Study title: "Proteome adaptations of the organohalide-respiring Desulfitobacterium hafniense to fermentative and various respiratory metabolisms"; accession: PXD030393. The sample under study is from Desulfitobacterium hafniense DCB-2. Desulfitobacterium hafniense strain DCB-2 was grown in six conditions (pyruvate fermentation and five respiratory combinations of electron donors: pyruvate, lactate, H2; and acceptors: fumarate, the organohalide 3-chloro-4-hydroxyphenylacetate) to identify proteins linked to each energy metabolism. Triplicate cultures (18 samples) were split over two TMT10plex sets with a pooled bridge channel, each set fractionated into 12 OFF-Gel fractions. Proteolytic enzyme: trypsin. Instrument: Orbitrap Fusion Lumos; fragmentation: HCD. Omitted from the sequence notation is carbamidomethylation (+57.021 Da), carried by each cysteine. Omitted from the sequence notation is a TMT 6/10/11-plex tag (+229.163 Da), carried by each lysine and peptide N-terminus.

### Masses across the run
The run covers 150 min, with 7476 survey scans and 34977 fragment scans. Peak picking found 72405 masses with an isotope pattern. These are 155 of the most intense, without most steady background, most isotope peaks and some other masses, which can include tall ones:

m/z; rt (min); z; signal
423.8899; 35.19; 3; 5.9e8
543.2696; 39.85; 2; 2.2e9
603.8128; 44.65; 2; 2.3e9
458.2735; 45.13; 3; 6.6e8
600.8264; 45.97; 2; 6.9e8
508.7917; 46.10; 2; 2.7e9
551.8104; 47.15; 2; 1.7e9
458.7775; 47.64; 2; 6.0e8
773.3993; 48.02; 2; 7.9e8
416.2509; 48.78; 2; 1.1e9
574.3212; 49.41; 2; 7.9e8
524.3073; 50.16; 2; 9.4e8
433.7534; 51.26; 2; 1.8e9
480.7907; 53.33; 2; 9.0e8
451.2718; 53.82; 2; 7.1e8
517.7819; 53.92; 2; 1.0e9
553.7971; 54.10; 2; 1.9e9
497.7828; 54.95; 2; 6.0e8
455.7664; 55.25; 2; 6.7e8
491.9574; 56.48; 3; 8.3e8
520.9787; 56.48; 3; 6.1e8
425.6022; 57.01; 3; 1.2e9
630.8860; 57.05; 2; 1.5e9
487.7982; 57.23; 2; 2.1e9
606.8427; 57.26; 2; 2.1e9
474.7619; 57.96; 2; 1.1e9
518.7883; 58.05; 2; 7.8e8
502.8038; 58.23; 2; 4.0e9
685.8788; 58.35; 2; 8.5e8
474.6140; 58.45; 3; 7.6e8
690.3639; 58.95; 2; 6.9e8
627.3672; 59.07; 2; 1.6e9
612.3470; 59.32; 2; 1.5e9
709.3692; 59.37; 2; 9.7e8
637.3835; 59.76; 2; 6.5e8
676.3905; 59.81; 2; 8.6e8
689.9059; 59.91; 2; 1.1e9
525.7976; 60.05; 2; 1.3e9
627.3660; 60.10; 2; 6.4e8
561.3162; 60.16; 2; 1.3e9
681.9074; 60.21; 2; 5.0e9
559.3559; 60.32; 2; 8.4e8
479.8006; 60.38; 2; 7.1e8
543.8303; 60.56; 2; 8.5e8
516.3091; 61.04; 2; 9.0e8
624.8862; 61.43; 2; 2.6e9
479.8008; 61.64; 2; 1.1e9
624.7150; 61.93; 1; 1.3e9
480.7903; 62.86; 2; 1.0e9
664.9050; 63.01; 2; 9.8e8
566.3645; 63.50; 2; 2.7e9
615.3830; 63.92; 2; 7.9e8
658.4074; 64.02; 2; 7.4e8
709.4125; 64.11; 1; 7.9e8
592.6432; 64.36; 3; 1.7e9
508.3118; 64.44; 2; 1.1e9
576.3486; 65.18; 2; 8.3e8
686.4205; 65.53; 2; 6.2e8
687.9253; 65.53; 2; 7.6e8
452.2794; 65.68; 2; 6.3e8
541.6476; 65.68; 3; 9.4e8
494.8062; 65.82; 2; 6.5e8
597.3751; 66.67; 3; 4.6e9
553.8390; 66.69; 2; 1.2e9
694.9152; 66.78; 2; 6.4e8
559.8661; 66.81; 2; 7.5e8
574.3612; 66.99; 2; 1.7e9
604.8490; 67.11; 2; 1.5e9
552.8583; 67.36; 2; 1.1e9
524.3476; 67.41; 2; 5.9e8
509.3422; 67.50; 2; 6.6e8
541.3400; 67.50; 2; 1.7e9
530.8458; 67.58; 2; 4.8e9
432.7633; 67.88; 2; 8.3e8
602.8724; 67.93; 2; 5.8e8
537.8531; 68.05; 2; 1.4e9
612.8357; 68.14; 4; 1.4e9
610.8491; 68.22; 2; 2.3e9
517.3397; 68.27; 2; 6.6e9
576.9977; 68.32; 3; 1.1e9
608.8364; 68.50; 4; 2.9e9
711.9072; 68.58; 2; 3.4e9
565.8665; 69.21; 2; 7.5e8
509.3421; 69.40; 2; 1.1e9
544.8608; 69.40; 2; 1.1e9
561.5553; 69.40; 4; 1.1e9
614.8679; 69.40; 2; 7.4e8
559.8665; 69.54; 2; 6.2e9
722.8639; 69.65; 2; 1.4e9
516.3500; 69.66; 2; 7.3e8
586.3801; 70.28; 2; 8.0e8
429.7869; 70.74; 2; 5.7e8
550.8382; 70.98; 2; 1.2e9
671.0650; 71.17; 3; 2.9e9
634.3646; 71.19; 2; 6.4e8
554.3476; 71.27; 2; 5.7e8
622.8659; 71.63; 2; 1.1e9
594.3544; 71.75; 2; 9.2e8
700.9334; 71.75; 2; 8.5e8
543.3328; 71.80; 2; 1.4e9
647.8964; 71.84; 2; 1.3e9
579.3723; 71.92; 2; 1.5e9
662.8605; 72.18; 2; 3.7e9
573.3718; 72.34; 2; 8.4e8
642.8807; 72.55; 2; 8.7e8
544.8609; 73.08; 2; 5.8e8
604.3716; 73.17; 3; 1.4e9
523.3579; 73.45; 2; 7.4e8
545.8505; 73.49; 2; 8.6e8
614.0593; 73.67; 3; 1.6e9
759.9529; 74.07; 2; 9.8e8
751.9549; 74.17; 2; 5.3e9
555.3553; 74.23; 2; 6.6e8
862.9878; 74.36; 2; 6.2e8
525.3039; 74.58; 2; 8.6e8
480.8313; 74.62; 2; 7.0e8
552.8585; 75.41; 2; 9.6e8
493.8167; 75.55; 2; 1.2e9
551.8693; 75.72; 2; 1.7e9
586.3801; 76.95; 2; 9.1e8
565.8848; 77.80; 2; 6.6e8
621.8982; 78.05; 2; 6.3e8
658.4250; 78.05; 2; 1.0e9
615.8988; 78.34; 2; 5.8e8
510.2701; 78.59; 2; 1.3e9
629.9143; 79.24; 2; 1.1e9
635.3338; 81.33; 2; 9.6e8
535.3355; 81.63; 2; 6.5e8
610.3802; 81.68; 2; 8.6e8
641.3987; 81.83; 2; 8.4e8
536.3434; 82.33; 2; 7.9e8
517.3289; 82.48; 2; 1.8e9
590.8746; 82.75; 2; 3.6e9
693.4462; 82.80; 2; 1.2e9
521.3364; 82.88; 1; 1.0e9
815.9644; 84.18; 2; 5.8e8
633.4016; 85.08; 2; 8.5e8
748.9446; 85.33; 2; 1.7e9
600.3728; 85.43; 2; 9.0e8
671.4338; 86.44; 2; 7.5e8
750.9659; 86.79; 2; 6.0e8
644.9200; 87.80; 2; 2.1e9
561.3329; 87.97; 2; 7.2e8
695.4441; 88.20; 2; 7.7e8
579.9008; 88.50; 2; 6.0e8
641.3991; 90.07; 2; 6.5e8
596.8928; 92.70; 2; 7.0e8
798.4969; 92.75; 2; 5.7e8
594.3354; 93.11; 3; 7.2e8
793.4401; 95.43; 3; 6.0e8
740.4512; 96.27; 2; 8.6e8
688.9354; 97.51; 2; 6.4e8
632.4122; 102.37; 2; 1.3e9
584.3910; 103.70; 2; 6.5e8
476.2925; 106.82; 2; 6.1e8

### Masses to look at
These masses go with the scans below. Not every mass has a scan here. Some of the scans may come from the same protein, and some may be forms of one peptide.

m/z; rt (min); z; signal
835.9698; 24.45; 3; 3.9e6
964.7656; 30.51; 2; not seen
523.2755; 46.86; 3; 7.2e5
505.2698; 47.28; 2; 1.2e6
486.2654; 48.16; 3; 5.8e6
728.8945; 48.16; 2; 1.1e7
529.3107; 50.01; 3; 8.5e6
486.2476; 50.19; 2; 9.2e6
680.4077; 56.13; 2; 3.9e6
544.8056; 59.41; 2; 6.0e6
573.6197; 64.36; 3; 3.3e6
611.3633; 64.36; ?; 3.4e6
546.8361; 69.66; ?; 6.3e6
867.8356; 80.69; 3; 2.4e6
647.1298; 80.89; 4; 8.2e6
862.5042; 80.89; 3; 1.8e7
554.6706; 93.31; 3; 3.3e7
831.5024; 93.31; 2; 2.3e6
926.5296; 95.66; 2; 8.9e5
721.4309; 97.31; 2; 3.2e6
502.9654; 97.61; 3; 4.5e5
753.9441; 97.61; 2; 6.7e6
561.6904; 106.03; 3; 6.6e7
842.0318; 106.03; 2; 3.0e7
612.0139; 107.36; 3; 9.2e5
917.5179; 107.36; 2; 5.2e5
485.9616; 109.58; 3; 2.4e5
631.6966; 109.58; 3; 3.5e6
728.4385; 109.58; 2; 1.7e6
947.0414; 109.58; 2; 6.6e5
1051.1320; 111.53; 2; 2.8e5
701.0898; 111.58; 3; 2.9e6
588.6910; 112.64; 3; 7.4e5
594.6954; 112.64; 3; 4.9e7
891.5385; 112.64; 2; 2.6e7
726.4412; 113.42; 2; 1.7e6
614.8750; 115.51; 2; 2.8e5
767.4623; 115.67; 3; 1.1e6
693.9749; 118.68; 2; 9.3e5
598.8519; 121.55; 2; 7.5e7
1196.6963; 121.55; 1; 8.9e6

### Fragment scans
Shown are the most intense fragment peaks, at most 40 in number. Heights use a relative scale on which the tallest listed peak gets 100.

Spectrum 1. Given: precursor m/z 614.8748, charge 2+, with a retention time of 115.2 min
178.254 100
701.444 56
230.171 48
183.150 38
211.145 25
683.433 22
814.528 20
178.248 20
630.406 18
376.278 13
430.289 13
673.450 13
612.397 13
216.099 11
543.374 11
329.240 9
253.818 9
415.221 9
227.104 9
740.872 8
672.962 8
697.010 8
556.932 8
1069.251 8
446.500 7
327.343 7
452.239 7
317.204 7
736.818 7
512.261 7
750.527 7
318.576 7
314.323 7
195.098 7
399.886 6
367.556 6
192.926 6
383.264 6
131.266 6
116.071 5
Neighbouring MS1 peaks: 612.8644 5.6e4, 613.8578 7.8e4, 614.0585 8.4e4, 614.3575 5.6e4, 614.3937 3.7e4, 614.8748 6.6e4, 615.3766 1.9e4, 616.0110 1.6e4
Possible peptides:
1. SLISAIPIAD | 99%
Marked peaks: 415.221 y4, 317.204 b1, 430.289 b2, 543.374 b3, 630.406 b4, 701.444 b5, 814.528 b6, 612.397 b4-H2O, 683.433 b5-H2O, 673.450 a5, 230.171 intact tag

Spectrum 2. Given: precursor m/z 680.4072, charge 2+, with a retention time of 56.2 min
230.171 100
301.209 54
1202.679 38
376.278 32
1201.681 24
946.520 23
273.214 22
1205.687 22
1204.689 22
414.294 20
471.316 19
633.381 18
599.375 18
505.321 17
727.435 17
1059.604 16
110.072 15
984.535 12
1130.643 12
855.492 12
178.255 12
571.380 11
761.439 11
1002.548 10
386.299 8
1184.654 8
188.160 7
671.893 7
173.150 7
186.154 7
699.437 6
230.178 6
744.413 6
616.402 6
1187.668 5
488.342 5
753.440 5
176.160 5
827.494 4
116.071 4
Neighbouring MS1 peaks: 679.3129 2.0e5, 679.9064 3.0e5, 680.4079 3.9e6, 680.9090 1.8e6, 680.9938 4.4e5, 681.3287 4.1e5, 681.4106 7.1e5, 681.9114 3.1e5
Possible peptides:
1. ALGQQQEK | 99%
Marked peaks: 376.278 y1, 505.321 y2, 633.381 y3, 761.439 y4, 946.520 y6, 1059.604 y7, 301.209 b1, 414.294 b2, 471.316 b3, 599.375 b4, 727.435 b5, 855.492 b6, 984.535 b7, 744.413 y4-NH3, 273.214 a1, 386.299 a2, 571.380 a4, 699.437 a5, 827.494 a6, 671.893 precursor-NH3^2, 230.171 intact tag

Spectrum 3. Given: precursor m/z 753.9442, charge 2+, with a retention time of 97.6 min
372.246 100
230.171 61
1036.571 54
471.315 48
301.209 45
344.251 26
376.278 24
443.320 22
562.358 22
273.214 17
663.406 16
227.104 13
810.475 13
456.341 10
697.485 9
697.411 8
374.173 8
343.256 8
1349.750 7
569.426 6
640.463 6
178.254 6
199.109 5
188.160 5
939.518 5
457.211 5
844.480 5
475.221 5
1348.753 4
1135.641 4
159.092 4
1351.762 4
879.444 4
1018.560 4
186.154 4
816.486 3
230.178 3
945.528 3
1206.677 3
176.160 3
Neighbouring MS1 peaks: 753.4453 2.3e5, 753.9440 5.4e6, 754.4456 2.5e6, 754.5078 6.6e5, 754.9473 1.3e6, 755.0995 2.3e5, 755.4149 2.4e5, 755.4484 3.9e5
Possible peptides:
1. AAVPEFTWK | 99%
Marked peaks: 376.278 y1, 562.358 y2, 663.406 y3, 810.475 y4, 939.518 y5, 1036.571 y6, 1135.641 y7, 1206.677 y8, 301.209 b1, 372.246 b2, 471.315 b3, 697.411 b5, 844.480 b6, 945.528 b7, 1018.560 y6-H2O, 273.214 a1, 344.251 a2, 443.320 a3, 816.486 a6, 199.109 int PE-CO, 227.104 int PE, 374.173 int PEF, 475.221 int PEFT, 159.092 Imm-W, 230.171 intact tag

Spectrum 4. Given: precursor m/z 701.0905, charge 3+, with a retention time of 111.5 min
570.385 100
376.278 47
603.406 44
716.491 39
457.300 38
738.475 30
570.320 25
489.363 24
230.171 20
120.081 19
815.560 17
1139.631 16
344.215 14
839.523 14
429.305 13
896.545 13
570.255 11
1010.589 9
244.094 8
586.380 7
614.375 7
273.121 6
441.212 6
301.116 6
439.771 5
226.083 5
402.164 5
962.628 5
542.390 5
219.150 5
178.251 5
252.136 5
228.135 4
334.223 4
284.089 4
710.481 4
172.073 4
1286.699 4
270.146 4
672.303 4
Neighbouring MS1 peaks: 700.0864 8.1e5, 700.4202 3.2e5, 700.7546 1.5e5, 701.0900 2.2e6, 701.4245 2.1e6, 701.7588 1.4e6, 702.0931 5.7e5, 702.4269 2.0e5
Possible peptides:
1. NILPATGNEFVINIK | 99%
Marked peaks: 376.278 y1, 489.363 y2, 603.406 y3, 716.491 y4, 815.560 y5, 962.628 y6, 344.215 b1, 457.300 b2, 570.385 b3, 738.475 b5, 839.523 b6, 896.545 b7, 1010.589 b8, 1139.631 b9, 1286.699 b10, 586.380 y3-NH3, 429.305 a2, 542.390 a3, 710.481 a5, 172.073 int GN, 226.083 int NE-H2O, 228.135 int IN, 244.094 int NE, 252.136 int PAT-H2O, 270.146 int PAT, 273.121 int TGN, 301.116 int GNE, 402.164 int TGNE, 441.212 int PATGN, 570.255 int PATGNE, 120.081 Imm-F, 230.171 intact tag

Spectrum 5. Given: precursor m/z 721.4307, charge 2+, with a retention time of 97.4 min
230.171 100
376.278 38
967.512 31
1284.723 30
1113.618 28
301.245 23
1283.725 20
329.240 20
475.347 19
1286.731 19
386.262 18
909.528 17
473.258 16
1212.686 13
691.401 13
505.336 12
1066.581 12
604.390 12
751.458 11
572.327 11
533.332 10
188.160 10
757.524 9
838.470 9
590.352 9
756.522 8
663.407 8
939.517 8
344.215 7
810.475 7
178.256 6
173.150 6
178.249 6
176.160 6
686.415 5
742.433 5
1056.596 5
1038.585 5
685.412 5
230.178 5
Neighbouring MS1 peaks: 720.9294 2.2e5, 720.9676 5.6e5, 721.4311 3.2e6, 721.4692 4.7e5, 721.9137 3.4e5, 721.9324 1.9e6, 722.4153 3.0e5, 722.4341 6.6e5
Possible peptides:
1. VGFGTFEVK | 99%
Marked peaks: 376.278 y1, 475.347 y2, 604.390 y3, 751.458 y4, 909.528 y6, 1056.596 y7, 1113.618 y8, 329.240 b1, 386.262 b2, 533.332 b3, 590.352 b4, 691.401 b5, 838.470 b6, 967.512 b7, 1066.581 b8, 1038.585 y7-H2O, 301.245 a1, 505.336 a3, 663.407 a5, 810.475 a6, 939.517 a7, 230.171 intact tag

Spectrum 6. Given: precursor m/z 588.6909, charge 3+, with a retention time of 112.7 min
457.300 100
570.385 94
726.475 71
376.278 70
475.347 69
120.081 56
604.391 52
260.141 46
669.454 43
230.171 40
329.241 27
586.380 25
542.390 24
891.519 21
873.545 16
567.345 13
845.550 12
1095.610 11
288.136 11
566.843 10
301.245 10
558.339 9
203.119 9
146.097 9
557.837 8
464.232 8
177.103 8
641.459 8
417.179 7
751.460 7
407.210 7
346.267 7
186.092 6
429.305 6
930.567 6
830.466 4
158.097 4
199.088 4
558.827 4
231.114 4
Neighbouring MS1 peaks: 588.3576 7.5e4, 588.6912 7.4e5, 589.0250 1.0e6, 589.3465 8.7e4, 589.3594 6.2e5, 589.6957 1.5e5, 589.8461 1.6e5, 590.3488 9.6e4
Compared with scan 5, the neutral mass is about 322.20 Da heavier. The peaks in common include scan 5's b1, y1, y2, y3 and y4.
Possible peptides:
1. VQLVGFGT(-18.01)FEVK | 90%
Marked peaks: 376.278 y1, 475.347 y2, 604.391 y3, 751.460 y4, 891.519 y6, 1095.610 y8, 329.241 b1, 457.300 b2, 570.385 b3, 669.454 b4, 726.475 b5, 873.545 b6, 930.567 b7, 586.380 y3-H2O, 301.245 a1, 429.305 a2, 542.390 a3, 641.459 a4, 845.550 a6, 203.119 int T(-18.01)F-CO, 231.114 int T(-18.01)F, 288.136 int FGT(-18.01), 417.179 int GT(-18.01)FE, 120.081 Imm-F, 230.171 intact tag

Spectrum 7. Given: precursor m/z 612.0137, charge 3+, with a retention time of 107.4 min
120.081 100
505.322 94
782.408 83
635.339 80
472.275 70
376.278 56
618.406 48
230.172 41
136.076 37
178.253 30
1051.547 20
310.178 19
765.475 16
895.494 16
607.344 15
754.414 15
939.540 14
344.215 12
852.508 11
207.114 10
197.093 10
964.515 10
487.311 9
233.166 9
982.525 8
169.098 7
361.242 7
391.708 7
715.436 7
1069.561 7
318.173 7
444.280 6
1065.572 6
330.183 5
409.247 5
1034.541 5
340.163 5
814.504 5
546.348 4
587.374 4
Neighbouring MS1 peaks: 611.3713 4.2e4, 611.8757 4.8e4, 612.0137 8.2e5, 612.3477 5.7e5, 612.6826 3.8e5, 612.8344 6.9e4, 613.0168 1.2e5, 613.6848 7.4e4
Possible peptides:
1. NQYFISSFIEK | 99%
Marked peaks: 376.278 y1, 505.322 y2, 618.406 y3, 765.475 y4, 852.508 y5, 939.540 y6, 344.215 b1, 472.275 b2, 635.339 b3, 782.408 b4, 895.494 b5, 982.525 b6, 1069.561 b7, 487.311 y2-H2O, 964.515 b6-H2O, 1051.547 b7-H2O, 444.280 a2, 607.344 a3, 754.414 a4, 120.081 Imm-F, 136.076 Imm-Y, 230.172 intact tag

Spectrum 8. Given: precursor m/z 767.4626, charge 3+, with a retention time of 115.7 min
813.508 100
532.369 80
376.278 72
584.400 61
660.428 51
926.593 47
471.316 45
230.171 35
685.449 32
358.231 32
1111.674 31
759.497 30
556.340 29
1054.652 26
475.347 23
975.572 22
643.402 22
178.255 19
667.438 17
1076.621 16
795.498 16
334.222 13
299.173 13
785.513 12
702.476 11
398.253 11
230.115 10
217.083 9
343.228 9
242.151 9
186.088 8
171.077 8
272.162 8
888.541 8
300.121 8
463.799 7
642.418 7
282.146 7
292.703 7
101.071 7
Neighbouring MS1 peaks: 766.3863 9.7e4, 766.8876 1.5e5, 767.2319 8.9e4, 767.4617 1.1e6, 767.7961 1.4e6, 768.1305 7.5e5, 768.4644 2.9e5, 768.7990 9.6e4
Possible peptides:
1. QILTQLQGLTSEVQGVK | 99%
Marked peaks: 376.278 y1, 475.347 y2, 532.369 y3, 660.428 y4, 759.497 y5, 888.541 y6, 975.572 y7, 1076.621 y8, 358.231 b1, 471.316 b2, 584.400 b3, 685.449 b4, 813.508 b5, 926.593 b6, 1054.652 b7, 1111.674 b8, 642.418 y4-H2O, 643.402 y4-NH3, 667.438 b4-H2O, 795.498 b5-H2O, 785.513 a5, 186.088 int QG, 217.083 int SE, 230.115 int TQ, 242.151 int QL, 272.162 int GLT, 299.173 int LQG, 101.071 Imm-Q, 230.171 intact tag

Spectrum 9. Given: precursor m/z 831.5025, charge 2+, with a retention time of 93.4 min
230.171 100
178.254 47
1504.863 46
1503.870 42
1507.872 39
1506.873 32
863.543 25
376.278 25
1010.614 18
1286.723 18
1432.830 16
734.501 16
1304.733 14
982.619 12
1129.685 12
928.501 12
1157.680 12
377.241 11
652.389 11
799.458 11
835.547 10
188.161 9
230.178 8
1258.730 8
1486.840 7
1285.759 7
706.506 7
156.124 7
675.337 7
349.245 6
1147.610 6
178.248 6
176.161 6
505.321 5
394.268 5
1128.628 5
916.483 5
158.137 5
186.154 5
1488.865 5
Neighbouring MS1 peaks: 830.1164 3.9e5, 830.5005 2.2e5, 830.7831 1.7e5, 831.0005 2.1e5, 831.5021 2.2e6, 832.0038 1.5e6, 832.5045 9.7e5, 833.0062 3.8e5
Possible peptides:
1. FKEFFEK | 99%
Marked peaks: 376.278 y1, 505.321 y2, 652.389 y3, 799.458 y4, 928.501 y5, 1285.759 y6, 377.241 b1, 734.501 b2, 863.543 b3, 1010.614 b4, 1157.680 b5, 1286.723 b6, 349.245 a1, 706.506 a2, 835.547 a3, 982.619 a4, 1129.685 a5, 1258.730 a6, 230.171 intact tag

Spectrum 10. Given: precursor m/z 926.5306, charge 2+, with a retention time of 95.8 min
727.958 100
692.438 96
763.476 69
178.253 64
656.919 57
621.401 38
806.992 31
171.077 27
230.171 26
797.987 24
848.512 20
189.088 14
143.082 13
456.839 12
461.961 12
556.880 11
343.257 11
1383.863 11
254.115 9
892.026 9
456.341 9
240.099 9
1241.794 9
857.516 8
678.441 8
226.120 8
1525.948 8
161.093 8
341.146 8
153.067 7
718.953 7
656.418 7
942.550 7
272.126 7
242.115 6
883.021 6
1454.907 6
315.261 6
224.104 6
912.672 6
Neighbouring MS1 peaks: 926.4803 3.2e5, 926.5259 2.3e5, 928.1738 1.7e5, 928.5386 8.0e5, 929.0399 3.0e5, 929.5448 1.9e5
Possible peptides: unassigned

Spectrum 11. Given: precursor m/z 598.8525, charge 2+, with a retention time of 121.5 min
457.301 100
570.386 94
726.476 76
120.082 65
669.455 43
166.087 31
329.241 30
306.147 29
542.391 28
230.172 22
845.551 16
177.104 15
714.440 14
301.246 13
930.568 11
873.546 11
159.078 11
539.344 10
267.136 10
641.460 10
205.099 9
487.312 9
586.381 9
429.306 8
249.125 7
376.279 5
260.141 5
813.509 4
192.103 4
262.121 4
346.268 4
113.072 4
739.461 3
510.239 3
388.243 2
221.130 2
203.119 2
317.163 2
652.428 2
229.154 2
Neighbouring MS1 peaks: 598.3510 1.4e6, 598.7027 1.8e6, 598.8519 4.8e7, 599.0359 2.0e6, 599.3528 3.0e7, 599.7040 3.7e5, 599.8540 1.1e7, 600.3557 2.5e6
Compared with scan 6, this peptide measures about 567.36 Da lighter. Shared peaks include that scan's b1, b2, b3, b4, b5, b6 and b7.
Possible peptides:
1. VQLVGFGTF | 99%
Marked peaks: 166.087 y1, 267.136 y2, 329.241 b1, 457.301 b2, 570.386 b3, 669.455 b4, 726.476 b5, 873.546 b6, 930.568 b7, 249.125 y2-H2O, 306.147 y3-H2O, 510.239 y5-H2O, 652.428 b4-NH3, 301.246 a1, 429.306 a2, 542.391 a3, 641.460 a4, 845.551 a6, 159.078 int GT, 177.104 int GF-CO, 205.099 int GF, 262.121 int GFG, 120.082 Imm-F, 230.172 intact tag

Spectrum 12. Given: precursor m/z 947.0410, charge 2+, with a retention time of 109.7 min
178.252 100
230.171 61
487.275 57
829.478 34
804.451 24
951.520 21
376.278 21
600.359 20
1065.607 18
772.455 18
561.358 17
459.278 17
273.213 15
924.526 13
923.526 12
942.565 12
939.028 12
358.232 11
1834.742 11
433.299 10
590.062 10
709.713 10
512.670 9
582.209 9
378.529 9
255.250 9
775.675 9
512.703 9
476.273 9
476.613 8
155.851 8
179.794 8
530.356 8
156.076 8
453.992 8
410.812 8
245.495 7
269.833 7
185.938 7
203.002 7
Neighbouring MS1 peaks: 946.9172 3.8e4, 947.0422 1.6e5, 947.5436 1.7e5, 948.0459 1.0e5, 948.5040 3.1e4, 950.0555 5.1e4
Possible peptides:
1. AGEIFGFLGPNGAGK | 99%
Marked peaks: 376.278 y1, 433.299 y2, 561.358 y4, 772.455 y6, 829.478 y7, 942.565 y8, 358.232 b2, 487.275 b3, 600.359 b4, 804.451 b6, 951.520 b7, 273.213 a1, 459.278 a3, 923.526 a7, 230.171 intact tag, 924.526 a7 M+1

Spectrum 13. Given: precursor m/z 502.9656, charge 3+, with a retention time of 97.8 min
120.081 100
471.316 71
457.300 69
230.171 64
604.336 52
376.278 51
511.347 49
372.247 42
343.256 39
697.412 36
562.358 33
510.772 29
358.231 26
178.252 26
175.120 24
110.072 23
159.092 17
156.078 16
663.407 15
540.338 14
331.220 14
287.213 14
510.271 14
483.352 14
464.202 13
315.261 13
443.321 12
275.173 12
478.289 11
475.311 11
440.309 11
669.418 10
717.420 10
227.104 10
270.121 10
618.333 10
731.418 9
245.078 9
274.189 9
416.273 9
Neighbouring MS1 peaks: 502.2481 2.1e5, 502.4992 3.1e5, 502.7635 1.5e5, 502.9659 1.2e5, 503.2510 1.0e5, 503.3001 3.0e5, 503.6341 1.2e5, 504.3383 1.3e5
The same neutral mass as scan 3, at another charge and at about the same time. Recurring here: that scan's b2, b3, b5, y1, y2 and y3.
Possible peptides:
1. AAVPEFTWK | 99%
Marked peaks: 376.278 y1, 562.358 y2, 663.407 y3, 372.247 b2, 471.316 b3, 697.412 b5, 443.321 a3, 669.418 a5, 120.081 Imm-F, 159.092 Imm-W, 230.171 intact tag

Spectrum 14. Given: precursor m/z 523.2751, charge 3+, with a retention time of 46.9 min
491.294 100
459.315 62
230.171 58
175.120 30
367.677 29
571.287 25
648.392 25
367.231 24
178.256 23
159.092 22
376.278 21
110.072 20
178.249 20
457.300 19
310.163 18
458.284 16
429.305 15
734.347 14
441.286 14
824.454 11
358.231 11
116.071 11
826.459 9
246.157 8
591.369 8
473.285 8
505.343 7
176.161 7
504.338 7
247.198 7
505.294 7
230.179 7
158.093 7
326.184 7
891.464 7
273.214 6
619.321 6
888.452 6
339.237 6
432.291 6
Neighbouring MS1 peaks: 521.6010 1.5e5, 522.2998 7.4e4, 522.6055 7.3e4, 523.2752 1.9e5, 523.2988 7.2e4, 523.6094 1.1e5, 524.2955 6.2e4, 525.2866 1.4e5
Possible peptides:
1. HHDDWGSQK | 99%
Marked peaks: 376.278 y1, 504.338 y2, 591.369 y3, 648.392 y4, 367.231 b1, 619.321 b3, 310.163 b3^2, 734.347 b4, 367.677 b4^2, 339.237 a1, 110.072 Imm-H, 159.092 Imm-W, 230.171 intact tag

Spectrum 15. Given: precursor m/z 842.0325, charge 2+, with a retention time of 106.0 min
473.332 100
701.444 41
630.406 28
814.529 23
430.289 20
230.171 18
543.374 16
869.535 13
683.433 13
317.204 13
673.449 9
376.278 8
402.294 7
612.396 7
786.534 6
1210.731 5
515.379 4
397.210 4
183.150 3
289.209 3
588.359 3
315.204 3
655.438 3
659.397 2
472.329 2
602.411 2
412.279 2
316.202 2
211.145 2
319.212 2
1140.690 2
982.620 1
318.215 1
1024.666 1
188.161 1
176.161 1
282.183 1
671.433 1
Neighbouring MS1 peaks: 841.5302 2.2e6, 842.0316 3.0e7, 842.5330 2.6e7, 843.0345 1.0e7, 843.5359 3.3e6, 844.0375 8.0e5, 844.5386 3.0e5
Compared with scan 1, the neutral mass is about 454.32 Da heavier. The peaks in common include scan 1's b1, b2, b3, b4, b5 and b6. Shifted by that mass: that scan's y4 to 869.535 (y6 here).
Possible peptides:
1. SLISAIPIADPK | 99%
Marked peaks: 376.278 y1, 473.332 y2, 588.359 y3, 659.397 y4, 869.535 y6, 982.620 y7, 1140.690 y9, 317.204 b1, 430.289 b2, 543.374 b3, 630.406 b4, 701.444 b5, 814.529 b6, 1024.666 b8, 1210.731 b10, 412.279 b2-H2O, 612.396 b4-H2O, 683.433 b5-H2O, 289.209 a1, 402.294 a2, 515.379 a3, 602.411 a4, 673.449 a5, 786.534 a6, 183.150 int IP-CO, 211.145 int IP, 282.183 int AIP, 397.210 int PIAD, 230.171 intact tag

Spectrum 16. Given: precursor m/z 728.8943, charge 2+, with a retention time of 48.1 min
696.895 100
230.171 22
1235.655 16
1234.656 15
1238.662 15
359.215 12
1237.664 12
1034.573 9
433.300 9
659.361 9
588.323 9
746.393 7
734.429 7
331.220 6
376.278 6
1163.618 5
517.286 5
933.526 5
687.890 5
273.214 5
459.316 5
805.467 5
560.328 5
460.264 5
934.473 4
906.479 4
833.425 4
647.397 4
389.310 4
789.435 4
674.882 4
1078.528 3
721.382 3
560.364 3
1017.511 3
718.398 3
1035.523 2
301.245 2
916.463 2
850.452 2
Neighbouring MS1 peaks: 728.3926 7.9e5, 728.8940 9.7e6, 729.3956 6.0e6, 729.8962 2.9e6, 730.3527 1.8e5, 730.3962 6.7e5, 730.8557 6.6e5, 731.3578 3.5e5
Possible peptides:
1. ETGAASSTM(+15.99)K | 99%
Marked peaks: 376.278 y1, 359.215 b1, 460.264 b2, 517.286 b3, 588.323 b4, 659.361 b5, 746.393 b6, 833.425 b7, 934.473 b8, 459.316 y2-CH4SO, 560.364 y3-CH4SO, 647.397 y4-CH4SO, 734.429 y5-CH4SO, 805.467 y6-CH4SO, 933.526 y8-CH4SO, 1034.573 y9-CH4SO, 916.463 b8-H2O, 1017.511 b9-CH4SO, 331.220 a1, 560.328 a4, 718.398 a6, 906.479 a8, 696.895 precursor-CH4SO^2, 230.171 intact tag

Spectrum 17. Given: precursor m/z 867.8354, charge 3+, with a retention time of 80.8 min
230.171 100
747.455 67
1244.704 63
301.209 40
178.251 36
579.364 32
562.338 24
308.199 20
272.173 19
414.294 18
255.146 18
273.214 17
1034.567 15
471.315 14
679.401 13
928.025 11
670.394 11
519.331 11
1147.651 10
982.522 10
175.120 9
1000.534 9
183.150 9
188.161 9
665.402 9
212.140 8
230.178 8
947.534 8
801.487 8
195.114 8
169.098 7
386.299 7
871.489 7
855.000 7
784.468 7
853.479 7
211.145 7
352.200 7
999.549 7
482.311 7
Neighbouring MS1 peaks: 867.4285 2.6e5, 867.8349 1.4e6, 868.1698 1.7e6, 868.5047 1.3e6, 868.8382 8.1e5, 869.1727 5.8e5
Possible peptides: none found

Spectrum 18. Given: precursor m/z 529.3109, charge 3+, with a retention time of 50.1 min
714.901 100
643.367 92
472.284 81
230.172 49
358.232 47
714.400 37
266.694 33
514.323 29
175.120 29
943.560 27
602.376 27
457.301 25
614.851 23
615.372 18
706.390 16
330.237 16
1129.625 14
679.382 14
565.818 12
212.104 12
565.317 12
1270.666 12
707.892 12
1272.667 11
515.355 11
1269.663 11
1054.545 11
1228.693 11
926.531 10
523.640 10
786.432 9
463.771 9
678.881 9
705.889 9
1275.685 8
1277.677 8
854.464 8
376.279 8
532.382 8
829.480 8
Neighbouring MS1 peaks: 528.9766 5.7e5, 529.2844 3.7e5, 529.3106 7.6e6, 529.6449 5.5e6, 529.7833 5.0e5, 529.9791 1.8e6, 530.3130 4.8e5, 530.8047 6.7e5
Possible peptides:
1. QVGEPNAEKR | 99%
Marked peaks: 175.120 y1, 532.382 y2, 266.694 y2^2, 943.560 y6, 472.284 y6^2, 1129.625 y8, 565.317 y8^2, 1228.693 y9, 614.851 y9^2, 358.232 b1, 457.301 b2, 514.323 b3, 643.367 b4, 854.464 b6, 1054.545 b8, 515.355 y2-NH3, 829.480 y5-NH3, 926.531 y6-NH3, 463.771 y6-NH3^2, 330.237 a1, 615.372 a4, 523.640 precursor-NH3^3, 212.104 int PN, 230.172 intact tag, 565.818 y8^2 M+1

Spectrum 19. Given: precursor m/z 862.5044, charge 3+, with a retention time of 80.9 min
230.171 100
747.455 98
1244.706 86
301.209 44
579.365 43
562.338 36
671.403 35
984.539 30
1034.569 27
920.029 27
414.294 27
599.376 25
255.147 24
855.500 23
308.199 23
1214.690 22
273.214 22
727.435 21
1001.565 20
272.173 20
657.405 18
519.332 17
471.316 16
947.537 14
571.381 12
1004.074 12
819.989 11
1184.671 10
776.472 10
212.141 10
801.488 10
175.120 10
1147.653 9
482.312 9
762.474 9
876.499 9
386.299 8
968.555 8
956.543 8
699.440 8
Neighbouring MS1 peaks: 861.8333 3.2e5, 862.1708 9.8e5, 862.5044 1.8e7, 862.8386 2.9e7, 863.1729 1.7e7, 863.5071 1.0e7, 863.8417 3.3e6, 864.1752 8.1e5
Compared with scan 2, the neutral mass is about 1225.69 Da heavier. Recurring here: scan 2's b1, b2, b3, b4, b5, b6 and b7.
Possible peptides:
1. ALGQQQEKPLSAEPAPPLPR | 99%
Marked peaks: 175.120 y1, 272.173 y2, 482.312 y4, 579.365 y5, 747.455 y7, 876.499 y8, 947.537 y9, 1034.569 y10, 1147.653 y11, 1244.706 y12, 801.488 y13^2, 301.209 b1, 414.294 b2, 471.316 b3, 599.376 b4, 727.435 b5, 855.500 b6, 984.539 b7, 671.403 b8^2, 776.472 b10^2, 819.989 b11^2, 920.029 b13^2, 968.555 b14^2, 1004.074 b15^2, 255.147 y2-NH3, 562.338 y5-NH3, 273.214 a1, 386.299 a2, 571.381 a4, 699.440 a5, 956.543 a7, 308.199 int PPL, 230.171 intact tag

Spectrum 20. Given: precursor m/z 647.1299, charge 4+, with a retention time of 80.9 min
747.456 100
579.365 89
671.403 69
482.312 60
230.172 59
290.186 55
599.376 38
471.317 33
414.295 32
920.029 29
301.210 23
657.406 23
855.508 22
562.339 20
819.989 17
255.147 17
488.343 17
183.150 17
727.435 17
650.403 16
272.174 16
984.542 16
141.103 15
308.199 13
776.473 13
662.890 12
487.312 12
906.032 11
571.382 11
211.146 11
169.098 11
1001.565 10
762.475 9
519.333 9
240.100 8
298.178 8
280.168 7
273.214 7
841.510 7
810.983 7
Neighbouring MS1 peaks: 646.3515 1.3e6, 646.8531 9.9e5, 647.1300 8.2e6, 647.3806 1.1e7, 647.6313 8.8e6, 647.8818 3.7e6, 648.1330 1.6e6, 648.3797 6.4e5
The same neutral mass as scan 19, at another charge and at about the same time. Shared peaks include that scan's b8^2, b10^2, b11^2, b13^2, y2, y4, y5 and y7.
Possible peptides:
1. ALGQQQEKPLSAEPAPPLPR | 99%
Marked peaks: 272.174 y2, 482.312 y4, 579.365 y5, 290.186 y5^2, 650.403 y6, 747.456 y7, 301.210 b1, 414.295 b2, 471.317 b3, 599.376 b4, 727.435 b5, 984.542 b7, 671.403 b8^2, 776.473 b10^2, 819.989 b11^2, 855.508 b12^2, 920.029 b13^2, 255.147 y2-NH3, 562.339 y5-NH3, 662.890 b8-NH3^2, 810.983 b11-H2O^2, 273.214 a1, 571.382 a4, 141.103 int PA-CO, 169.098 int PA, 183.150 int PL-CO, 211.146 int PL, 280.168 int PLS-H2O, 298.178 int PLS, 308.199 int PPL, 487.312 int EK, 230.172 intact tag

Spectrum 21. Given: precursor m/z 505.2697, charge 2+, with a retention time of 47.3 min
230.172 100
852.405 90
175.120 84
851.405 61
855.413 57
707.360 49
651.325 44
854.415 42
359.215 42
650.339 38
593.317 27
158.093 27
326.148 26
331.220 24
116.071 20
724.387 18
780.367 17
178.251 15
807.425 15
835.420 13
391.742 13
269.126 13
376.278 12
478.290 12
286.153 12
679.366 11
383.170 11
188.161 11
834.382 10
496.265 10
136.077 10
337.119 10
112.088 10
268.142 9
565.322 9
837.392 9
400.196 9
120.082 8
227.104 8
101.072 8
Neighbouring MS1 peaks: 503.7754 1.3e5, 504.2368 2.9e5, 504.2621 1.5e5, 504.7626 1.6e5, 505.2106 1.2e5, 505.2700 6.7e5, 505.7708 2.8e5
Possible peptides:
1. EFSGGQR | 95%
Marked peaks: 175.120 y1, 651.325 y6, 359.215 b1, 593.317 b3, 650.339 b4, 707.360 b5, 835.420 b6, 158.093 y1-NH3, 286.153 y2-NH3, 400.196 y4-NH3, 331.220 a1, 478.290 a2, 565.322 a3, 679.366 a5, 807.425 a6, 496.265 precursor-H2O^2, 101.072 Imm-Q, 112.088 Imm-R-NH3, 120.082 Imm-F, 230.172 intact tag

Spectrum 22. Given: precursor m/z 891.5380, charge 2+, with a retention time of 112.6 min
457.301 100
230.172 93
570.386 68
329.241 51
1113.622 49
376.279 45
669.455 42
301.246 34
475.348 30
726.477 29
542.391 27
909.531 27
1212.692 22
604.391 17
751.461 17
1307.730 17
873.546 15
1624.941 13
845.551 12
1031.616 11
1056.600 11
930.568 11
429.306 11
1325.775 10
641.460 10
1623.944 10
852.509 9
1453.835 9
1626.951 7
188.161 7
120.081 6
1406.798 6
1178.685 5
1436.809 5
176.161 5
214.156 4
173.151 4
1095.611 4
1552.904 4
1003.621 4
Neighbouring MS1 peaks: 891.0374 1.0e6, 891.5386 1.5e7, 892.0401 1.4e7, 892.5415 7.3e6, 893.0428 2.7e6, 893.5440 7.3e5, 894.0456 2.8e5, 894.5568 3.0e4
Relative to scan 6, this peptide measures about 18.01 Da heavier. Shared peaks include scan 6's b4, b5, b6, b7, y1, y2, y3 and y4. Moved by the same mass: scan 6's y6 to 909.531, y8 to 1113.622.
Possible peptides:
1. VQLVGFGTFEVK | 99%
Marked peaks: 376.279 y1, 475.348 y2, 604.391 y3, 751.461 y4, 852.509 y5, 909.531 y6, 1056.600 y7, 1113.622 y8, 1212.692 y9, 1325.775 y10, 1453.835 y11, 329.241 b1, 457.301 b2, 570.386 b3, 669.455 b4, 726.477 b5, 873.546 b6, 930.568 b7, 1031.616 b8, 1178.685 b9, 1307.730 b10, 1406.798 b11, 1095.611 y8-H2O, 1436.809 y11-NH3, 301.246 a1, 429.306 a2, 542.391 a3, 641.460 a4, 845.551 a6, 1003.621 a8, 120.081 Imm-F, 230.172 intact tag

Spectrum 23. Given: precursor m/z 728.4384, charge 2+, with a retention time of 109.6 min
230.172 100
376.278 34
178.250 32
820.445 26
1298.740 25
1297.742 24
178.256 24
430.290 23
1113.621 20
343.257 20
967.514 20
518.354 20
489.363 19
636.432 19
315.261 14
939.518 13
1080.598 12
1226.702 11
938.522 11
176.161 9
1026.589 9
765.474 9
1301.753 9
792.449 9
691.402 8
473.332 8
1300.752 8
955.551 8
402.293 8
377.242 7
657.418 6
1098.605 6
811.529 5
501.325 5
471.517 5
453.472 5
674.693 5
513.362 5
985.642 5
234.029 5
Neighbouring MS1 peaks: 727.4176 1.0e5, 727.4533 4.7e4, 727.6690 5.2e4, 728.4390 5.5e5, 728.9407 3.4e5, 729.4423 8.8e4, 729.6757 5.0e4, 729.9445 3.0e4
Possible peptides:
1. LSAW(+3.99)EFLK | 90%
Marked peaks: 376.278 y1, 489.363 y2, 636.432 y3, 765.474 y4, 955.551 y5, 1026.589 y6, 1113.621 y7, 343.257 b1, 430.290 b2, 501.325 b3, 691.402 b4, 820.445 b5, 967.514 b6, 1080.598 b7, 938.522 y5-NH3, 315.261 a1, 402.293 a2, 473.332 a3, 792.449 a5, 939.518 a6, 230.172 intact tag

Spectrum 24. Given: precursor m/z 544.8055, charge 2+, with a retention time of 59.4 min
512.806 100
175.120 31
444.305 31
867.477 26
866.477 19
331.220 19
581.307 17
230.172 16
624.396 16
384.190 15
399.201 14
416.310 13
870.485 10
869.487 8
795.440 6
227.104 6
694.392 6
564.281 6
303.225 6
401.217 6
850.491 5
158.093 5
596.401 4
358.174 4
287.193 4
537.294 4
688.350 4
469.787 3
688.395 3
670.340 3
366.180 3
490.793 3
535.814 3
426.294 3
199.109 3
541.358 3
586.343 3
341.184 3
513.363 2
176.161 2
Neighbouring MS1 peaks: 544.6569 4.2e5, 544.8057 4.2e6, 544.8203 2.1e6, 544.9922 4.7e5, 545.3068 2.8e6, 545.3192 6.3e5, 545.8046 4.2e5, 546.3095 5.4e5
Possible peptides:
1. TIPM(+15.99)PER | 99%
Marked peaks: 175.120 y1, 401.217 y3, 331.220 b1, 444.305 b2, 541.358 b3, 688.395 b4, 158.093 y1-NH3, 384.190 y3-NH3, 581.307 y5-CH4SO, 694.392 y6-CH4SO, 426.294 b2-H2O, 624.396 b4-CH4SO, 850.491 b6-CH4SO, 303.225 a1, 416.310 a2, 513.363 a3, 512.806 precursor-CH4SO^2, 230.172 intact tag

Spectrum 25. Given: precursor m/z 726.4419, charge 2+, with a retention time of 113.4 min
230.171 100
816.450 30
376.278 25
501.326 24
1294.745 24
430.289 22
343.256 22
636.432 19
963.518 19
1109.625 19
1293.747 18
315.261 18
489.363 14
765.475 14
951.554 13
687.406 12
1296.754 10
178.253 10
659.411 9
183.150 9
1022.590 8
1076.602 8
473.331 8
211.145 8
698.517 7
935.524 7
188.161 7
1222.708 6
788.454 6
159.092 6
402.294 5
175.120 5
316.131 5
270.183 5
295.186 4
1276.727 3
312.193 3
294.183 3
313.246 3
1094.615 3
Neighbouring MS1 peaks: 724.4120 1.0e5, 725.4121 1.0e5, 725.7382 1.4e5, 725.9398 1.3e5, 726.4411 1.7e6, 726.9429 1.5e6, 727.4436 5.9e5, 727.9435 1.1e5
Against scan 23, this peptide measures about 3.99 Da lighter. Recurring here: that scan's b1, b2, b3, y1, y2, y3 and y4. Shifted by that mass: that scan's b4 to 687.406, b5 to 816.450, b6 to 963.518, b7 to 1076.602, y5 to 951.554.
Possible peptides:
1. LSAWEFLK | 99%
Marked peaks: 376.278 y1, 489.363 y2, 636.432 y3, 765.475 y4, 951.554 y5, 1022.590 y6, 1109.625 y7, 343.256 b1, 430.289 b2, 501.326 b3, 687.406 b4, 816.450 b5, 963.518 b6, 1076.602 b7, 315.261 a1, 402.294 a2, 473.331 a3, 659.411 a4, 788.454 a5, 935.524 a6, 316.131 int WE, 159.092 Imm-W, 230.171 intact tag

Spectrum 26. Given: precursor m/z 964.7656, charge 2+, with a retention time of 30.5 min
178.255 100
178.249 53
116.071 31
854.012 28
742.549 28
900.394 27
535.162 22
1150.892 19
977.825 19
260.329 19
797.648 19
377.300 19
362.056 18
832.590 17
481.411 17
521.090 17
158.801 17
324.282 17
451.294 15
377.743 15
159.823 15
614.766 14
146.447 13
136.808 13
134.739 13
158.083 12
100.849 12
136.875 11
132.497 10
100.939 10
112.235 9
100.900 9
Possible peptides: no confident match

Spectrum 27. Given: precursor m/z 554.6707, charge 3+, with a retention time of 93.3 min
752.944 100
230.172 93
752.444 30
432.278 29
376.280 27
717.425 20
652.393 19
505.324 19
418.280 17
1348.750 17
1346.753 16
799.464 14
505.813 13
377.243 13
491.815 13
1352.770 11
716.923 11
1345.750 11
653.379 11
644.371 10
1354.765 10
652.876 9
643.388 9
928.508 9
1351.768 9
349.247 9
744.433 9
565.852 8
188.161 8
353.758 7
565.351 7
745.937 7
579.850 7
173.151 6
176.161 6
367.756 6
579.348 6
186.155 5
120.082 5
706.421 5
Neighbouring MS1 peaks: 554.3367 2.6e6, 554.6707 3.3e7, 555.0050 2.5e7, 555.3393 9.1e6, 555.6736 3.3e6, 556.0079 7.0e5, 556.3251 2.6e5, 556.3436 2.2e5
Same neutral mass as scan 9, at another charge and at about the same time. The peaks in common include that scan's b1, y1, y2, y3, y4 and y5.
Possible peptides:
1. FKEFFEK | 99%
Marked peaks: 376.280 y1, 505.324 y2, 652.393 y3, 799.464 y4, 928.508 y5, 643.388 y6^2, 377.243 b1, 367.756 b2^2, 432.278 b3^2, 505.813 b4^2, 579.348 b5^2, 349.247 a1, 120.082 Imm-F, 230.172 intact tag, 579.850 b5^2 M+1

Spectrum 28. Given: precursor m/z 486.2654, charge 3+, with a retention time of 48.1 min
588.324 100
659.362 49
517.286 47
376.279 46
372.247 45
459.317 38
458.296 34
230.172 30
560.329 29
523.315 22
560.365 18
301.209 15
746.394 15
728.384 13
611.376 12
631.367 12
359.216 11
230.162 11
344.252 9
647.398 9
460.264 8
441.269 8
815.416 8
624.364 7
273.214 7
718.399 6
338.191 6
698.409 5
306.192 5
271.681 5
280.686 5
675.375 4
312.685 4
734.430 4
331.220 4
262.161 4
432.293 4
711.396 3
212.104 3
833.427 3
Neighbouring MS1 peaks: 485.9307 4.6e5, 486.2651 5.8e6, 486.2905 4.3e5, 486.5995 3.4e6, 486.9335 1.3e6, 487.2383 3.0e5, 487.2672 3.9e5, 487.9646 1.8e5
The same neutral mass as scan 16, in a different charge state and at about the same time. The peaks in common include scan 16's b1, b2, b3, b4, b5, b6, b7 and y1.
Possible peptides:
1. ETGAASSTM(+15.99)K | 99%
Marked peaks: 376.279 y1, 523.315 y2, 262.161 y2^2, 624.364 y3, 312.685 y3^2, 711.396 y4, 359.216 b1, 460.264 b2, 517.286 b3, 588.324 b4, 659.362 b5, 746.394 b6, 833.427 b7, 459.317 y2-CH4SO, 230.162 y2-CH4SO^2, 560.365 y3-CH4SO, 280.686 y3-CH4SO^2, 647.398 y4-CH4SO, 734.430 y5-CH4SO, 728.384 b6-H2O, 815.416 b7-H2O, 331.220 a1, 560.329 a4, 631.367 a5, 718.399 a6, 230.172 intact tag

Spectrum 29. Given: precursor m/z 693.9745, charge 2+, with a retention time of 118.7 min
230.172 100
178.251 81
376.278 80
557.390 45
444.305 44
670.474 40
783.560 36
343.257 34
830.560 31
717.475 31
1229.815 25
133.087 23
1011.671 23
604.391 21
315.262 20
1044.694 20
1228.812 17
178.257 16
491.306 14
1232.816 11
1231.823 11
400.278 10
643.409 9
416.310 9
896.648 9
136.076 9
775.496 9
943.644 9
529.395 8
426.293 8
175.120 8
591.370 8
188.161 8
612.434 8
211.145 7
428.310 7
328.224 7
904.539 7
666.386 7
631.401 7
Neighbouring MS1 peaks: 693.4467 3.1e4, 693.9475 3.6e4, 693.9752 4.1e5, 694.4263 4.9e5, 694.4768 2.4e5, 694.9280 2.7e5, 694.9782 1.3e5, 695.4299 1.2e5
Possible peptides:
1. LTILLLDK | 99%
Marked peaks: 376.278 y1, 491.306 y2, 604.391 y3, 717.475 y4, 830.560 y5, 943.644 y6, 1044.694 y7, 343.257 b1, 444.305 b2, 557.390 b3, 670.474 b4, 783.560 b5, 896.648 b6, 1011.671 b7, 426.293 b2-H2O, 315.262 a1, 416.310 a2, 529.395 a3, 328.224 int TIL, 230.172 intact tag

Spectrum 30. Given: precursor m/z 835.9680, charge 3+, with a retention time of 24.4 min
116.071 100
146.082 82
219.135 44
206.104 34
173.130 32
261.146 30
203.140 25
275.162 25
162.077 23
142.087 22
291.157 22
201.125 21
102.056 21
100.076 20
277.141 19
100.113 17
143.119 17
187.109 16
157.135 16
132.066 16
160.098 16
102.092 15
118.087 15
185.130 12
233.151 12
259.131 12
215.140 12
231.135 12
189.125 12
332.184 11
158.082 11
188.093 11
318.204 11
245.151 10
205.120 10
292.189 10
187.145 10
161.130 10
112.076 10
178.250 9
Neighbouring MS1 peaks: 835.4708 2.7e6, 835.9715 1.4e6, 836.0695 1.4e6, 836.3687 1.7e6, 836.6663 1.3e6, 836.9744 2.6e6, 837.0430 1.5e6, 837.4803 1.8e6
Possible peptides: no confident match

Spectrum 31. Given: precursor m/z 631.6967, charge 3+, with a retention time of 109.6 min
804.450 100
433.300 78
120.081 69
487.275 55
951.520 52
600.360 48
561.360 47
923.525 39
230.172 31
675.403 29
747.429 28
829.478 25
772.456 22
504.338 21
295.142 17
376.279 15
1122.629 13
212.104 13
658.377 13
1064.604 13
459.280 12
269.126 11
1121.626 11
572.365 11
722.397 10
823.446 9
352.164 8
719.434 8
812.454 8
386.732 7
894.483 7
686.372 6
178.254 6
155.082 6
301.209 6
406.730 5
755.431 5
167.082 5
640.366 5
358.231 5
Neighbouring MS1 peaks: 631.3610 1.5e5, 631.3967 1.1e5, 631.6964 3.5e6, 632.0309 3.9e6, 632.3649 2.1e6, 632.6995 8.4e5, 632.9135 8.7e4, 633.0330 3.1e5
Same neutral mass as scan 12, in a different charge state and at about the same time. Shared peaks include scan 12's b4, b6, b7, y1, y2, y4, y6 and y7.
Possible peptides:
1. AGEIFGFLGPNGAGK | 99%
Marked peaks: 376.279 y1, 433.300 y2, 504.338 y3, 561.360 y4, 675.403 y5, 772.456 y6, 386.732 y6^2, 829.478 y7, 301.209 b1, 358.231 b2, 487.275 b3, 600.360 b4, 747.429 b5, 804.450 b6, 951.520 b7, 1064.604 b8, 1121.626 b9, 658.377 y5-NH3, 755.431 y6-NH3, 812.454 y7-NH3, 406.730 y7-NH3^2, 459.280 a3, 572.365 a4, 719.434 a5, 923.525 a7, 155.082 int GP, 212.104 int PN, 269.126 int GPN, 120.081 Imm-F, 230.172 intact tag, 1122.629 b9 M+1

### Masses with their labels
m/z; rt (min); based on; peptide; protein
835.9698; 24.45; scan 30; unknown; -
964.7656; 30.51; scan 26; unknown; -
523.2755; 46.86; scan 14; HHDDWGSQK; Uroporphyrinogen decarboxylase (URO-D) domain-containing protein (B8FXL0)
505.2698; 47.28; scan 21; EFSGGQR; Oligopeptide/dipeptide ABC transporter, ATPase subunit (B8FZX9)
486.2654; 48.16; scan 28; ETGAASSTM(+15.99)K; Uncharacterized protein (B8FYU0)
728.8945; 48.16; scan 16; ETGAASSTM(+15.99)K; Uncharacterized protein (B8FYU0)
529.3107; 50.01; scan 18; QVGEPNAEKR; Hydro-lyase, Fe-S type, tartrate/fumarate subfamily, alpha subunit (B8FVK0)
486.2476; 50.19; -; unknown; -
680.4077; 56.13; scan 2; ALGQQQEK; Transcriptional regulator, XRE family (B8G090)
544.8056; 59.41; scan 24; TIPM(+15.99)PER; Polar amino acid ABC transporter, inner membrane subunit (B8FT94)
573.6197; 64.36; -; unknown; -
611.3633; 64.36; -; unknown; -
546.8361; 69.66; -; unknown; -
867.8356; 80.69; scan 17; unknown; -
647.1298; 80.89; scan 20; ALGQQQEKPLSAEPAPPLPR; Transcriptional regulator, XRE family (B8G090)
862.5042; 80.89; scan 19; ALGQQQEKPLSAEPAPPLPR; Transcriptional regulator, XRE family (B8G090)
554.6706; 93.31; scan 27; FKEFFEK; Uncharacterized protein (B8FYU0)
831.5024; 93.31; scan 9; FKEFFEK; Uncharacterized protein (B8FYU0)
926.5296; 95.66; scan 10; unknown; -
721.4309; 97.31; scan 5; VGFGTFEVK; Histone family protein DNA-binding protein (B8FZC1)
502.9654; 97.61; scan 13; AAVPEFTWK; TRAP dicarboxylate transporter-DctP subunit (B8G183)
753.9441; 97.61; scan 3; AAVPEFTWK; TRAP dicarboxylate transporter-DctP subunit (B8G183)
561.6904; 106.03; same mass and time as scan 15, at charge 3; SLISAIPIADPK; Oligopeptide/dipeptide ABC transporter, ATPase subunit (B8FZX9)
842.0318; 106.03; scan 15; SLISAIPIADPK; Oligopeptide/dipeptide ABC transporter, ATPase subunit (B8FZX9)
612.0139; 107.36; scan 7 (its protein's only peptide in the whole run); NQYFISSFIEK; Uncharacterized protein (B8FV49) (rests on one peptide)
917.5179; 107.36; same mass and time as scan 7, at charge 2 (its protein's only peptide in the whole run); NQYFISSFIEK; Uncharacterized protein (B8FV49) (rests on one peptide)
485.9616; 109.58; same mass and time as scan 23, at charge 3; LSAW(+3.99)EFLK; ABC transporter related (B8FV75)
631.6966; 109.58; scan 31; AGEIFGFLGPNGAGK; ABC transporter related (B8FV75)
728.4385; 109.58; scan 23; LSAW(+3.99)EFLK; ABC transporter related (B8FV75)
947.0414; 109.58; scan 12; AGEIFGFLGPNGAGK; ABC transporter related (B8FV75)
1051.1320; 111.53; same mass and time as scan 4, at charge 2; NILPATGNEFVINIK; Polar amino acid ABC transporter, inner membrane subunit (B8FT94)
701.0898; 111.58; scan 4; NILPATGNEFVINIK; Polar amino acid ABC transporter, inner membrane subunit (B8FT94)
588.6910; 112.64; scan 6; VQLVGFGT(-18.01)FEVK; Histone family protein DNA-binding protein (B8FZC1)
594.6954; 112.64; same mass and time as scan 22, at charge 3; VQLVGFGTFEVK; Histone family protein DNA-binding protein (B8FZC1)
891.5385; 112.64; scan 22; VQLVGFGTFEVK; Histone family protein DNA-binding protein (B8FZC1)
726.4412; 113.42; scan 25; LSAWEFLK; ABC transporter related (B8FV75)
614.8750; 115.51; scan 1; SLISAIPIAD; Oligopeptide/dipeptide ABC transporter, ATPase subunit (B8FZX9)
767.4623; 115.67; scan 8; QILTQLQGLTSEVQGVK; Uncharacterized protein (B8FY40)
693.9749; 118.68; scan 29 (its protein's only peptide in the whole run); LTILLLDK; Adenylyltransferase (B8FU63) (rests on one peptide)
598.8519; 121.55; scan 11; VQLVGFGTF; Histone family protein DNA-binding protein (B8FZC1)
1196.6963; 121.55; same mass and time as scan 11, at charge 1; VQLVGFGTF; Histone family protein DNA-binding protein (B8FZC1)

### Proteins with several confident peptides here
- Scans 1, 15 and 21: 3 peptides of Oligopeptide/dipeptide ABC transporter, ATPase subunit (Dhaf_3017, B8FZX9). These scans cover residues 154-160 and 253-264 of its 326 residues.
- Scans 2, 19 and 20: 2 peptides of Transcriptional regulator, XRE family (Dhaf_3128, B8G090). These scans cover residues 74-93 of its 267 residues.
- Scans 4 and 24: 2 peptides of Polar amino acid ABC transporter, inner membrane subunit (Dhaf_2297, B8FT94). These scans cover residues 47-53 and 157-171 of its 252 residues.
- Scans 5, 6, 11 and 22: 3 peptides of Histone family protein DNA-binding protein (Dhaf_0135, B8FZC1). These scans cover residues 42-53 of its 91 residues.
- Scans 9, 16, 27 and 28: 2 peptides of Uncharacterized protein (Dhaf_2990, B8FYU0). These scans cover residues 11-17 and 37-46 of its 160 residues.
- Scans 12, 23, 25 and 31: 2 peptides of ABC transporter related (Dhaf_2557, B8FV75). These scans cover residues 30-44 and 93-100 of its 259 residues.